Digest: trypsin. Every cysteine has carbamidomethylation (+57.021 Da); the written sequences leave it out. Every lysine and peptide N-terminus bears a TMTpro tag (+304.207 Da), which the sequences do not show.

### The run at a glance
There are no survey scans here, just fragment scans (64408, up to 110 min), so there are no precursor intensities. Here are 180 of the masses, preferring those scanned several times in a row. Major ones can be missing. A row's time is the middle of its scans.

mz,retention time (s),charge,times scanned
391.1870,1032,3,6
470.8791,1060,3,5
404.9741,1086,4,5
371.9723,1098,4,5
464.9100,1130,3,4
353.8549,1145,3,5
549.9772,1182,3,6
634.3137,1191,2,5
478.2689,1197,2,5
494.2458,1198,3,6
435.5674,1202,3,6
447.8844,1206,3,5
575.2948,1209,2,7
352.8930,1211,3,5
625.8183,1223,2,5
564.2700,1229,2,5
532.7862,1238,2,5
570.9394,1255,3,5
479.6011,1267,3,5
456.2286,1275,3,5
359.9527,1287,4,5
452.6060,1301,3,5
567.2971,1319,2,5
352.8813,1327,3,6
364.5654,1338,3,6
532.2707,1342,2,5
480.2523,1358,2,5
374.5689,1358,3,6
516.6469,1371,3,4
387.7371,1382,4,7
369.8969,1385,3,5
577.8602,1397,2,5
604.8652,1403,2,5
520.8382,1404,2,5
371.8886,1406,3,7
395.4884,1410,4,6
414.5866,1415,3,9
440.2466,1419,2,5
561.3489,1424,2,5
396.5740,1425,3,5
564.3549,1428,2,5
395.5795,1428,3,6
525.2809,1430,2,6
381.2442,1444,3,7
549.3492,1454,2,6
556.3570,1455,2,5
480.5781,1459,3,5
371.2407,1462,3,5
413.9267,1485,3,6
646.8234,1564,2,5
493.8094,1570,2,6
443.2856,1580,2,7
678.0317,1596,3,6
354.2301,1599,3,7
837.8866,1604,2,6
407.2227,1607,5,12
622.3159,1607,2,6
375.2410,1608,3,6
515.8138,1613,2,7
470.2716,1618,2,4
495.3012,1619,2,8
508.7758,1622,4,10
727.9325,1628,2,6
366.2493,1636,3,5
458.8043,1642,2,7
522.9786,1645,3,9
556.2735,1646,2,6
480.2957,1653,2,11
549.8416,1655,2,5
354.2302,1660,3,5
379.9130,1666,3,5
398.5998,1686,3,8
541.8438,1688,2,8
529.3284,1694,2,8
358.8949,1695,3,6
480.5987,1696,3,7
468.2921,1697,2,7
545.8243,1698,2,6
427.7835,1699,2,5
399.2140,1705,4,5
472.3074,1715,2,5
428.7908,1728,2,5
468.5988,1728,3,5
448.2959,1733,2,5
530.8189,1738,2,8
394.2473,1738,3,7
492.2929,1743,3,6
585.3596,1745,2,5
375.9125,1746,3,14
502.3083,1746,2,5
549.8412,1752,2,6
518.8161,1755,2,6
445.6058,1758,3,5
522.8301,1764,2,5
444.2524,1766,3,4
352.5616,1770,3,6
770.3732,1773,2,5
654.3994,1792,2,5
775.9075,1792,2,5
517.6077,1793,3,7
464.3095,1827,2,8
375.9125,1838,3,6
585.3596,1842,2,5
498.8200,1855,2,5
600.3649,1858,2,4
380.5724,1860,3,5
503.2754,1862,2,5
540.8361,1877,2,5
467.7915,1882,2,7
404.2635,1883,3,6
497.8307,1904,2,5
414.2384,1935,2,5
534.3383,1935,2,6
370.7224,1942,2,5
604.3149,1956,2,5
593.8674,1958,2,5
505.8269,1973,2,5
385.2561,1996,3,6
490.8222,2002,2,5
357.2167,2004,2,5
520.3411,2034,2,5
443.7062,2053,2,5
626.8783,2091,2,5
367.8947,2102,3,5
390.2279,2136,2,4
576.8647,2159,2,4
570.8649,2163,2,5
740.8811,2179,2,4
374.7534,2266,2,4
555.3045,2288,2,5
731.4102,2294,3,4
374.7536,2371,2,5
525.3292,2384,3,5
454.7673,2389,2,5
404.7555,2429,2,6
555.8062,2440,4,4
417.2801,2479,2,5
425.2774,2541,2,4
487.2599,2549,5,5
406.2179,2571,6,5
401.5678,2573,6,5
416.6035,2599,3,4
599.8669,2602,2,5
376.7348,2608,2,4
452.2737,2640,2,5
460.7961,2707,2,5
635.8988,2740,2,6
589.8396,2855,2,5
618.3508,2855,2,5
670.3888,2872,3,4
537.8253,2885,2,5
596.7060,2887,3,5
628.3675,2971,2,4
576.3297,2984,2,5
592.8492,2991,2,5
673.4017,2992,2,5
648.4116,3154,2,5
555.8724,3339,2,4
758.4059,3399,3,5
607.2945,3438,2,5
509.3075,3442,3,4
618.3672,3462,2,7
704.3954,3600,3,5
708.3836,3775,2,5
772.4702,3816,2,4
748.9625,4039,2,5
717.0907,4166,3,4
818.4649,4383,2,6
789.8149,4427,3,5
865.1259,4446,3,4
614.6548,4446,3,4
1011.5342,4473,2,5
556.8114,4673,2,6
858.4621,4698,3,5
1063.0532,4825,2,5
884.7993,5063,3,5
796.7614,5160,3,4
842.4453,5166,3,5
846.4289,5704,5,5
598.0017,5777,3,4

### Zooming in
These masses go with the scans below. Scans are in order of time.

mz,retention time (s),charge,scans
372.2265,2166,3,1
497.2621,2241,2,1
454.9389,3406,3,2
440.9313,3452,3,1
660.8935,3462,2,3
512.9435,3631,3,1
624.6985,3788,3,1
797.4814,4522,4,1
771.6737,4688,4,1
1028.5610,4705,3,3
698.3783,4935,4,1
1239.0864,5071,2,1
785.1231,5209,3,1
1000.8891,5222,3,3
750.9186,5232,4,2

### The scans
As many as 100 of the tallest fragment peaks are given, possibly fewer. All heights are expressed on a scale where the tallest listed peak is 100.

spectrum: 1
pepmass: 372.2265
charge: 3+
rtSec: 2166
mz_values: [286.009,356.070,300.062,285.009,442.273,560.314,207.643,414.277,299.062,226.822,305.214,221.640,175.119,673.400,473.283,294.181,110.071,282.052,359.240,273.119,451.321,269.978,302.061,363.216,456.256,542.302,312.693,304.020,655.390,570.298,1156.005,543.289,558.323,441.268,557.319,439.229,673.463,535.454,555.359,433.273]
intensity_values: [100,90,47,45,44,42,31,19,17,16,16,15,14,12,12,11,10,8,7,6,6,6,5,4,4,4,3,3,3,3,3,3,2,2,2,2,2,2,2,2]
Peaks accounted for: b1 442.273; y5 560.314; a1 414.277; whole tag 305.214; b1++ 221.640; y1 175.119; y6 673.400; y4 473.283; imm(H) 110.071; y3 359.240; int SNA 273.119; y4-NH3 456.256; y5-H2O 542.302; b3-H2O++ 312.693; y6-H2O 655.390; y5-NH3 543.289; b2 555.359
Sequence: HLSNALR
Posterior probability: 0.80
Lower-ranked matches: HISNAIR, probability 0.15

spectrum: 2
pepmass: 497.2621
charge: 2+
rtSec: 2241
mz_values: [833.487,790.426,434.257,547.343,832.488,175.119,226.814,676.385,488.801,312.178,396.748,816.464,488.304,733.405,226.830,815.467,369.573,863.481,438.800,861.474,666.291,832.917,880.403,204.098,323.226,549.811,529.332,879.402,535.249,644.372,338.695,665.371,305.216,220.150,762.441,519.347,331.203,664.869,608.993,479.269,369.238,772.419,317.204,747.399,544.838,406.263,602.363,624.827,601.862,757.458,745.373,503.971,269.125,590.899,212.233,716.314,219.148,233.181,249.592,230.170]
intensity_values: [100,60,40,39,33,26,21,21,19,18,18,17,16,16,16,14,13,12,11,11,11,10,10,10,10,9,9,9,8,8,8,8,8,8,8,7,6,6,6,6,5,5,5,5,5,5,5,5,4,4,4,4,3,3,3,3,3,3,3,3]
Peaks accounted for: b5 790.426; b1 434.257; b2 547.343; b3 676.385; b4 733.405; b6 861.474; y2 204.098; b2-H2O 529.332; whole tag 305.216; a2 519.347; b5-H2O 772.419; a1 406.263
Sequence: ELEGGAN
Posterior probability: 0.98

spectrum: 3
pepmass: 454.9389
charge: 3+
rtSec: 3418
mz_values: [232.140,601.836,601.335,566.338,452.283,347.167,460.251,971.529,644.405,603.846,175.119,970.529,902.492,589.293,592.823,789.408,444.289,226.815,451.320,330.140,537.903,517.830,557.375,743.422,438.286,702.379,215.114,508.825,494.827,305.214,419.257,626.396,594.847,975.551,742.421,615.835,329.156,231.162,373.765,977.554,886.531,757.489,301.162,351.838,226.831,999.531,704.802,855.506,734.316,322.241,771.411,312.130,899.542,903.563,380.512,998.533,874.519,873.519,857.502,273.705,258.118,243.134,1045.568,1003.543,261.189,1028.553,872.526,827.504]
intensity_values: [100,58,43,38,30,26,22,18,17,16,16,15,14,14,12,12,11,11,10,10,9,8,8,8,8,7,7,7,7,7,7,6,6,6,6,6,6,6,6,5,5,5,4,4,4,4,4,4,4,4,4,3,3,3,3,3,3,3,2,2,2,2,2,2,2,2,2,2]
Peaks accounted for: y2 232.140; b7++ 566.338; b5++ 452.283; y3 347.167; y4 460.251; b3-NH3 644.405; y1 175.119; y8 902.492; y5 589.293; y7 789.408; y3-NH3 330.140; b2-NH3 557.375; y6 702.379; y2-NH3 215.114; b6++ 508.825; whole tag 305.214; b8++ 594.847; y3-H2O 329.156; b1++ 231.162; b5-NH3 886.531; b4-NH3 757.489; b5 903.563; int LE 243.134
Sequence: RLSLELN(+0.98)GR
Posterior probability: 0.99

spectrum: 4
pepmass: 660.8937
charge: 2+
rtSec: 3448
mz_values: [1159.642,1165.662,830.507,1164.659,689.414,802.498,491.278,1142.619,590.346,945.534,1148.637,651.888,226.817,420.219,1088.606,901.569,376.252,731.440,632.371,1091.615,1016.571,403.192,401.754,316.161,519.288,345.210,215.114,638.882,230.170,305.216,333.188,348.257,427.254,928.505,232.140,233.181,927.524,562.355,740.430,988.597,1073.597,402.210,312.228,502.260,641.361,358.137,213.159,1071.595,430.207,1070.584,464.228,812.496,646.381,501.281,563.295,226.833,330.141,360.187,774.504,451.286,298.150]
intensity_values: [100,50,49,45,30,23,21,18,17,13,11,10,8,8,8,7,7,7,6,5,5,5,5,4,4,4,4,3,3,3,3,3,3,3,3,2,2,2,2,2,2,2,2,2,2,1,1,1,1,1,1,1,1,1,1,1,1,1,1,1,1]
Peaks accounted for: y8 830.507; b4 689.414; b5 802.498; b2 491.278; b3 590.346; y9 945.534; p-H2O++ 651.888; y4 420.219; b6 901.569; b1 376.252; y7 731.440; y6 632.371; y4-NH3 403.192; y3-NH3 316.161; y5 519.288; y2-NH3 215.114; whole tag 305.216; y3 333.188; a1 348.257; int DVVL 427.254; y9-NH3 928.505; y2 232.140; y9-H2O 927.524; a3 562.355; b7 988.597; y4-H2O 402.210; int VVL 312.228; y5-NH3 502.260; int VL 213.159; y8-H2O 812.496; y5-H2O 501.281; a5 774.504
Sequence: ADVVLVSTGR
Posterior probability: 0.99

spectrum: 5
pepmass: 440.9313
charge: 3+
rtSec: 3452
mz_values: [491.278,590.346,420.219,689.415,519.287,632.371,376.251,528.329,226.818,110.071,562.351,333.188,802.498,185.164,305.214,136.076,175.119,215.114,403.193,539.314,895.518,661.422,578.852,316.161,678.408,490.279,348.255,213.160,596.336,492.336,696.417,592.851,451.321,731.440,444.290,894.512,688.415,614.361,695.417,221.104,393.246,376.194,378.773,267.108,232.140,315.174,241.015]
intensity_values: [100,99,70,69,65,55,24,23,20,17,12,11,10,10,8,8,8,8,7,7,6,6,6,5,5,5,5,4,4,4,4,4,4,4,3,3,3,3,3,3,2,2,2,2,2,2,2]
Same neutral mass as scan 4, in a different charge state and at about the same time. The peaks in common include scan 4's b4, b5, y2, y3, y4, y5, y6 and y7.
Peaks accounted for: b2 491.278; b3 590.346; y4 420.219; b4 689.415; y5 519.287; y6 632.371; b1 376.251; a3 562.351; y3 333.188; b5 802.498; int VL-CO 185.164; whole tag 305.214; y1 175.119; y2-NH3 215.114; y4-NH3 403.193; a4 661.422; y3-NH3 316.161; a1 348.255; int VL 213.160; y7 731.440; y6-H2O 614.361; y2 232.140; y3-H2O 315.174
Sequence: ADVVLVSTGR
Posterior probability: 0.99

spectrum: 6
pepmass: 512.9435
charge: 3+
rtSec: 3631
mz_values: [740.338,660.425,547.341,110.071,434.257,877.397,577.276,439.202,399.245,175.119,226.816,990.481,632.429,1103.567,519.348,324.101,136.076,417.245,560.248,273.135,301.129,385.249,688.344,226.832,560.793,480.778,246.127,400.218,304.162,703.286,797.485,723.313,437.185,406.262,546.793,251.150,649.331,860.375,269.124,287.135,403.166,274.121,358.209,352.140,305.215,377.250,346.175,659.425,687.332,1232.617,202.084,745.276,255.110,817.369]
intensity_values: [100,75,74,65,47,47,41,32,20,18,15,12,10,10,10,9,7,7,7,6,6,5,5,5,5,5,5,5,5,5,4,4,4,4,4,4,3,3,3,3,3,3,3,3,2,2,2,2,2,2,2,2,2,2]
Peaks accounted for: y5 740.338; b3 660.425; b2 547.341; imm(H) 110.071; b1 434.257; y6 877.397; y4 577.276; y6++ 439.202; b4++ 399.245; y1 175.119; y7 990.481; a3 632.429; y8 1103.567; a2 519.348; int YC 324.101; imm(Y) 136.076; y3 417.245; y4-NH3 560.248; int HY-CO 273.135; int HY 301.129; b6++ 560.793; b5++ 480.778; int CL-CO 246.127; y3-NH3 400.218; y2 304.162; b4 797.485; y5-NH3 723.313; int YCL 437.185; a1 406.262; int LH 251.150; y6-NH3 860.375; y2-NH3 287.135; int CLE 403.166; int CL 274.121; whole tag 305.215
Sequence: ELLHYCLER
Posterior probability: 0.99

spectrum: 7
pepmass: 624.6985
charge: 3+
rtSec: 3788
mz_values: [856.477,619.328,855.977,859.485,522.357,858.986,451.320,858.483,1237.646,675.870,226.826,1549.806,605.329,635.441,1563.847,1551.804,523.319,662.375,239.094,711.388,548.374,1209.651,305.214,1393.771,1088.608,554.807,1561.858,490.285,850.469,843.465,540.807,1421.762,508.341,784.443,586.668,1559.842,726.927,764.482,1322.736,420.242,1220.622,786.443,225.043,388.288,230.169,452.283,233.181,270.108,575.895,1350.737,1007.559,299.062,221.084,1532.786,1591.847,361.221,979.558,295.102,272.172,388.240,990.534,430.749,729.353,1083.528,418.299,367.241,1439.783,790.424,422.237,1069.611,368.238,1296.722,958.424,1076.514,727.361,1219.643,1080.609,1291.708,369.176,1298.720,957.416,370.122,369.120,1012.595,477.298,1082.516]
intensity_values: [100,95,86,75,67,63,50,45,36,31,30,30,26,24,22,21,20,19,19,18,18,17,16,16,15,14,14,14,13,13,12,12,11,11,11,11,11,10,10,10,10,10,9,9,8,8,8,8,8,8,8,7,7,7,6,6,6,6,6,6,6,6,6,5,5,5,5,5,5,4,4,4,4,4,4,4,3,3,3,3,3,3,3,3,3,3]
Peaks accounted for: b9++ 619.328; y2 522.357; y1 451.320; b9 1237.646; b10++ 675.870; y3 635.441; b11++ 711.388; a9 1209.651; whole tag 305.214; a11 1393.771; b8++ 554.807; b6-NH3 843.465; b11 1421.762; y11++ 726.927; y4 764.482; a10 1322.736; b1 420.242; b9-NH3 1220.622; b5-NH3 786.443; b10 1350.737; b7 1007.559; a7 979.558; b7-NH3 990.534; b6++ 430.749; b6-NH3++ 422.237; y7 1069.611; b9-H2O 1219.643; y6 1012.595
Sequence: DRGGLGFTEIAK
Posterior probability: 0.99

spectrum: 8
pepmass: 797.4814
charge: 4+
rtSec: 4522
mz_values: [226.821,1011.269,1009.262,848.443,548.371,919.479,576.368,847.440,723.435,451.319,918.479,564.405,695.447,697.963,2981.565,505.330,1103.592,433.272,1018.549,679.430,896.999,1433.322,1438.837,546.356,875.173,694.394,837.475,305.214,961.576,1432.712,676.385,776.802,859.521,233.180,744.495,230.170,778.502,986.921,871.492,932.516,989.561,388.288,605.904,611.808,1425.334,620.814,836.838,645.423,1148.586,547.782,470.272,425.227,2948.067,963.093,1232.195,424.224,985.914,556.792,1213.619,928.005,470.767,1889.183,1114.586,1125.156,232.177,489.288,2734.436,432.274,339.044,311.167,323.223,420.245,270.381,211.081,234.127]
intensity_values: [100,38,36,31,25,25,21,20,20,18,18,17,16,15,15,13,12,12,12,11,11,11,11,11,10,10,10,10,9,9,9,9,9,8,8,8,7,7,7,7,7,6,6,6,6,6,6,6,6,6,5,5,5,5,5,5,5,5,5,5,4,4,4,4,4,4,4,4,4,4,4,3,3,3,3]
Peaks accounted for: y1 451.319; y2 564.405; y11+++ 695.447; y7++ 697.963; b7 1103.592; b1 433.272; y3 679.430; b11++ 896.999; b2 546.356; b16+++ 875.173; whole tag 305.214; y13+++ 776.802; b5 859.521; b4 744.495; y4 778.502; b12++ 932.516; y5++ 605.904; b15+++ 836.838; b3 645.423
Sequence: QIVVDEDAKADAIKVDLK
Posterior probability: 0.99

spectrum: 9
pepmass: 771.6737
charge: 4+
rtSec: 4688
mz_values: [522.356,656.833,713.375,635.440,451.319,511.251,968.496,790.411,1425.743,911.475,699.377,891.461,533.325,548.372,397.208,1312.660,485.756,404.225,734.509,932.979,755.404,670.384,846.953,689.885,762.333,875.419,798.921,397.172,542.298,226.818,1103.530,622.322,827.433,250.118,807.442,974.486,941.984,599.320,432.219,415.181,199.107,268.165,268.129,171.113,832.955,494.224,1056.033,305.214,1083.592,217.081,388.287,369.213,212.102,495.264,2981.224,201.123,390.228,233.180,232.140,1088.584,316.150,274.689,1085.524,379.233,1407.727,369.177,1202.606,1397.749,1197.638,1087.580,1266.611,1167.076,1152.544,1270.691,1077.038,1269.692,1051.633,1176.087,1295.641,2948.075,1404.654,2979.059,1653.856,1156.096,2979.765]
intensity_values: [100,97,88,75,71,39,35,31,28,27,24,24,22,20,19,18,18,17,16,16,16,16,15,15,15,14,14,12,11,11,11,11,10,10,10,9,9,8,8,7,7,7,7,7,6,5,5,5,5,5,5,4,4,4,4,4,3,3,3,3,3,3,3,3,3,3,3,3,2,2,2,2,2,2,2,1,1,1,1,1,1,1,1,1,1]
Peaks accounted for: y2 522.356; b8++ 656.833; b9++ 713.375; y3 635.440; y1 451.319; int PGLEN 511.251; b14++ 968.496; b11++ 790.411; b9 1425.743; b13++ 911.475; b2 533.325; int PGLE 397.208; b8 1312.660; b5++ 485.756; b4++ 404.225; y4 734.509; b3 670.384; b12++ 846.953; b6++ 542.298; b4 807.442; b7++ 599.320; int PTSE 415.181; int PT 199.107; int IPG 268.165; int GL 171.113; whole tag 305.214; b6 1083.592; int SE 217.081; int NP 212.102; int SEV 316.150; b9-H2O 1407.727; a9 1397.749; b7 1197.638; b18-NH3++ 1167.076; y7 1051.633; b8-NH3 1295.641
Sequence: LDHHYLNDIPGLENPTSEVLAK
Posterior probability: 0.99
Further peaks fit a co-eluting peptide: AYRPGDVLTTMSGQTVEVLNTDAEGR/4 at m/z 771.89, with y2 232.140; y4 432.219; y7 762.333; y8 875.419; y9 974.486; y10 1103.530; y11 1202.606; b13 1653.856

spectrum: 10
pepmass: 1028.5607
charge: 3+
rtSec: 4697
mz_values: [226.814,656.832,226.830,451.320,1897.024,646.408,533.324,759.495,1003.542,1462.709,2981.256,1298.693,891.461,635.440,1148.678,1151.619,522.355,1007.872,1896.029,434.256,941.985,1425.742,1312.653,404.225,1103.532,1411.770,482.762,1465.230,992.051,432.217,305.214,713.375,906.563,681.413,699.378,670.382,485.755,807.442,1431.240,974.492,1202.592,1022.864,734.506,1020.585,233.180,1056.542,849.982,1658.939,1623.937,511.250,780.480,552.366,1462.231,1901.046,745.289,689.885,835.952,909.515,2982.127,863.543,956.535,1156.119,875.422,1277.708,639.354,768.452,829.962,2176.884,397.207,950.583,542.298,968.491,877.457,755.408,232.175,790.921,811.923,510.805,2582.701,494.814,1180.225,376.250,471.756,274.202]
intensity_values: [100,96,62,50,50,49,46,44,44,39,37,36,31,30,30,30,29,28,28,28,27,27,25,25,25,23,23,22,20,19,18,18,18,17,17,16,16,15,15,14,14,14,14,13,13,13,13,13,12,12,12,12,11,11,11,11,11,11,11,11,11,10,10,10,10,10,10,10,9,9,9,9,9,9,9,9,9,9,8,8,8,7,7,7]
The same neutral mass as scan 9, in a different charge state and at about the same time. The peaks in common include scan 9's b8++, b9, b9++, b14++, y1, y2, y3 and y4.
Peaks accounted for: b8++ 656.832; y1 451.320; b2 533.324; y3 635.440; y8 1148.678; y2 522.355; b9 1425.742; b8 1312.653; b4++ 404.225; whole tag 305.214; b9++ 713.375; b3 670.382; b5++ 485.755; b4 807.442; y4 734.506; y13 1658.939; int PGLEN 511.250; y5 863.543; y13++ 829.962; int PGLE 397.207; y6 950.583; b6++ 542.298; b14++ 968.491
Sequence: LDHHYLNDIPGLENPTSEVLAK
Posterior probability: 0.99
Further peaks fit a co-eluting peptide: EVLIFGGQEVETK/2 at m/z 1029.09, with y2 552.366; b3 646.408; y3 681.413; b4 759.495; y4 780.480; b5 906.563; y5 909.515; y8 1151.619; b9 1277.708; y9 1298.693; y10 1411.770

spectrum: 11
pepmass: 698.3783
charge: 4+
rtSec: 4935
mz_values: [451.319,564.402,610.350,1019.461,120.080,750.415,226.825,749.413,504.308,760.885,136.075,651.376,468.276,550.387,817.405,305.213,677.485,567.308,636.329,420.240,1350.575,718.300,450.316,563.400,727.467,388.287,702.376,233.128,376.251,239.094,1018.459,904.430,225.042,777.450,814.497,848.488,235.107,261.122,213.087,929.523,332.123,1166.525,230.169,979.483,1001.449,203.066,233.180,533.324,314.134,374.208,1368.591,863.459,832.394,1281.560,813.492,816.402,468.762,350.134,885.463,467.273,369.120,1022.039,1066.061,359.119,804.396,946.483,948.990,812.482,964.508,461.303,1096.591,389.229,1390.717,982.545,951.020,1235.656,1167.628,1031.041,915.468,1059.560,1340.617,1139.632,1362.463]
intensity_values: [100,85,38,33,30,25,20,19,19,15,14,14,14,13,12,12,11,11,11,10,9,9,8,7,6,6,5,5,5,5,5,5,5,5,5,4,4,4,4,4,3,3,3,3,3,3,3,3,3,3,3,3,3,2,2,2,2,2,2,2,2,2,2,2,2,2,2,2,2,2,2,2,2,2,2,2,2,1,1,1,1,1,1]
Peaks accounted for: y1 451.319; whole tag 305.213; y7-NH3++ 567.308; b1 420.240; b4 777.450; b5 848.488; b2 533.324; b14++ 948.990; b10 1390.717; y13++ 915.468
Sequence: DLLMALDGEQHLQQQVSEK
Posterior probability: 0.90
Further peaks fit a co-eluting peptide: YFSDSDFDSYLK/3 at m/z 699.02, with y2 564.402; b3 702.376; y3 727.467; y4 814.497; b4 817.405; b5 904.430; y5 929.523; b6 1019.461; b7 1166.525; b8 1281.560; b9 1368.591

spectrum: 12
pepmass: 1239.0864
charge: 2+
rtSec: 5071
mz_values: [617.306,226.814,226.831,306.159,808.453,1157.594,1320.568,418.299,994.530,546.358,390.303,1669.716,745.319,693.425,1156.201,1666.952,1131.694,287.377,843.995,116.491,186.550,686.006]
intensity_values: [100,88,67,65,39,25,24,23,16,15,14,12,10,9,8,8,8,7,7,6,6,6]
Peaks accounted for: y5 617.306; y2 306.159; b4 808.453; b6 1157.594; y12 1320.568; b1 418.299; b5 994.530; b2 546.358; a1 390.303; y14 1669.716; b3 693.425
Sequence: IQFDWYPTSDSTDPVDMR
Posterior probability: 0.90

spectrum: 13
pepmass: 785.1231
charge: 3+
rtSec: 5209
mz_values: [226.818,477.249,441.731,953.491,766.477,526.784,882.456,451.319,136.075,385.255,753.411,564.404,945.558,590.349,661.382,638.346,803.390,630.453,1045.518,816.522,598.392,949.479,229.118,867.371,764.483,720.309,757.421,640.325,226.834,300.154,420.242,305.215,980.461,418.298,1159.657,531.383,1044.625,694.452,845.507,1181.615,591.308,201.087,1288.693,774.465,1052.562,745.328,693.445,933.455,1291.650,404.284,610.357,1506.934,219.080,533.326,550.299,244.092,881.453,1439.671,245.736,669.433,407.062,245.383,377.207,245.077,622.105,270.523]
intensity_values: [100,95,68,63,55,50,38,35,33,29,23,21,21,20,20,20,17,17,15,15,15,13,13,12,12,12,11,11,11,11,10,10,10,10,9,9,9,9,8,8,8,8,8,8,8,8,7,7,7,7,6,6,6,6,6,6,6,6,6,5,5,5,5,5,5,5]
Peaks accounted for: y4 766.477; y1 451.319; b6 945.558; b3 630.453; b5 816.522; y2 598.392; whole tag 305.215; b1 418.298; b8 1159.657; b2 531.383; b7 1044.625; b9 1288.693; y7++ 533.326; y3 669.433
Sequence: ILVGQ(+0.98)EVDEVTVPAFK
Posterior probability: 0.98

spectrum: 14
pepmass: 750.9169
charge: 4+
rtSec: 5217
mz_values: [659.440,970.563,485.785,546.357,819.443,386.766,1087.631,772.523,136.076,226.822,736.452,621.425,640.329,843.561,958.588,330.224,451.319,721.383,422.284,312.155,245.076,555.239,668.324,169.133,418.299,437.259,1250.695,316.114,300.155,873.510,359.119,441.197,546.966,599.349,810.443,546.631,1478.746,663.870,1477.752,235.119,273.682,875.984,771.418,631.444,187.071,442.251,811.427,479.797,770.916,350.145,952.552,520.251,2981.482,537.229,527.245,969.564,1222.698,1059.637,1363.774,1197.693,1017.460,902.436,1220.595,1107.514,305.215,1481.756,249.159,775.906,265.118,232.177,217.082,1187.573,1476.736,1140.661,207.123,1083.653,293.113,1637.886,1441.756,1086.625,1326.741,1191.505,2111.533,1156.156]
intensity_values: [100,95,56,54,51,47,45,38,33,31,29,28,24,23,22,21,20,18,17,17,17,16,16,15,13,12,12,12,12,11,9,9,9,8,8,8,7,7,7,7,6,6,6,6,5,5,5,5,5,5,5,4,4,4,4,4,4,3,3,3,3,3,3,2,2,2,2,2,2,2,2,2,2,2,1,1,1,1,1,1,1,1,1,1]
Peaks accounted for: b3 659.440; y6 970.563; y6++ 485.785; b2 546.357; y13++ 819.443; b7 1087.631; b4 772.523; imm(Y) 136.076; y4 736.452; y3 621.425; b5 843.561; b6 958.588; y1 451.319; y11++ 721.383; int PVD 312.155; int DE 245.076; int PVDEGG 555.239; b1 418.299; y5++ 437.259; b8 1250.695; int ADE 316.114; int LAD 300.155; y5 873.510; int DEGG 359.119; int PVDE 441.197; y13+++ iso1 546.966; y9++ 599.349; y13-H2O++ 810.443; y13+++ 546.631; y10++ 663.870; int PH 235.119; y14++ 875.984; y12++ iso1 771.418; a3 631.444; int AD 187.071; y12++ 770.916; int PHD 350.145; y6-H2O 952.552; int PHDGL 520.251; a8 1222.698; a7 1059.637; b9 1363.774; y9 1197.693; whole tag 305.215; int EY-CO 265.118; int DE-CO 217.082; y8 1140.661; int PH-CO 207.123; y7 1083.653; int EY 293.113; y13 1637.886; y11 1441.756; y10 1326.741
Sequence: LQILADEYLPVDEGGIPHDGLK
Posterior probability: 0.99

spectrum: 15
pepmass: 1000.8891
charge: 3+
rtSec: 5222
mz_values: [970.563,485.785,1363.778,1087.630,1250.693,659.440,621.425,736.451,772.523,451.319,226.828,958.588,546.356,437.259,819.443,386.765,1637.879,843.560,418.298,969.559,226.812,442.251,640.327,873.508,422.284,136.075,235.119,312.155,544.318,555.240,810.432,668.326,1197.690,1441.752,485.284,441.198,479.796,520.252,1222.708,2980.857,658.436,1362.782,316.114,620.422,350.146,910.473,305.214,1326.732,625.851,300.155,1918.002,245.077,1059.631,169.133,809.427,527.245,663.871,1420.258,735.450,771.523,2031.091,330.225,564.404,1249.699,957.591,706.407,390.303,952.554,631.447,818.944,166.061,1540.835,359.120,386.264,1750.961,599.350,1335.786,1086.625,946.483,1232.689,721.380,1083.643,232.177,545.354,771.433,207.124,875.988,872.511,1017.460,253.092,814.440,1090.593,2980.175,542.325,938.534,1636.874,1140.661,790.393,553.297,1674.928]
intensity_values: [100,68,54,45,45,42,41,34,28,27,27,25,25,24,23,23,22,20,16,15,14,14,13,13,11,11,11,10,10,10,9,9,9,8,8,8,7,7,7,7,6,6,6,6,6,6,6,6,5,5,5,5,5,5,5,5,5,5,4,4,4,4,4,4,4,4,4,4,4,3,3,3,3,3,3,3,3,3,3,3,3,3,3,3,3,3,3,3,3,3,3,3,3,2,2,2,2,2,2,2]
Same neutral mass as scan 14, at another charge and at about the same time. The peaks in common include scan 14's y9++, y10, y10++, y11, y11++, y13, y13++ and y14++.
Peaks accounted for: y6 970.563; y6++ 485.785; b9 1363.778; b7 1087.630; b8 1250.693; b3 659.440; y3 621.425; y4 736.451; b4 772.523; y1 451.319; b6 958.588; b2 546.356; y5++ 437.259; y13++ 819.443; y13 1637.879; b5 843.560; b1 418.298; y5 873.508; imm(Y) 136.075; int PH 235.119; int PVD 312.155; int PVDEGG 555.240; y13-H2O++ 810.432; y9 1197.690; y11 1441.752; int PVDE 441.198; int PHDGL 520.252; int ADE 316.114; int PHD 350.146; whole tag 305.214; y10 1326.732; int LAD 300.155; b15 1918.002; int DE 245.077; a7 1059.631; y10++ 663.871; b16 2031.091; y2 564.404; a1 390.303; y6-H2O 952.554; a3 631.447; y12 1540.835; int DEGG 359.120; y14 1750.961; y9++ 599.350; a9 1335.786; b8-H2O 1232.689; y11++ 721.380; y7 1083.643; int PH-CO 207.124; y14++ 875.988; int HD 253.092; y7++ 542.325; y8 1140.661; b12 1674.928
Sequence: LQILADEYLPVDEGGIPHDGLK
Posterior probability: 0.99

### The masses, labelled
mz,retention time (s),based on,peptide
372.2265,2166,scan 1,HLSNALR (I or L uncertain)
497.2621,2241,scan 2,ELEGGAN
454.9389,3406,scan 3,RLSLELN(+0.98)GR
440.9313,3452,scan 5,ADVVLVSTGR
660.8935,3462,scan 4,ADVVLVSTGR
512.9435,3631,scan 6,ELLHYCLER
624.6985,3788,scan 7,DRGGLGFTEIAK
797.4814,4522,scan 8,QIVVDEDAKADAIKVDLK
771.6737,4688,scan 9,LDHHYLNDIPGLENPTSEVLAK
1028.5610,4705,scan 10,LDHHYLNDIPGLENPTSEVLAK
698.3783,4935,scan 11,DLLMALDGEQHLQQQVSEK
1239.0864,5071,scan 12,IQFDWYPTSDSTDPVDMR
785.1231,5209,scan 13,ILVGQ(+0.98)EVDEVTVPAFK
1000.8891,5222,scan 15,LQILADEYLPVDEGGIPHDGLK
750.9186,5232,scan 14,LQILADEYLPVDEGGIPHDGLK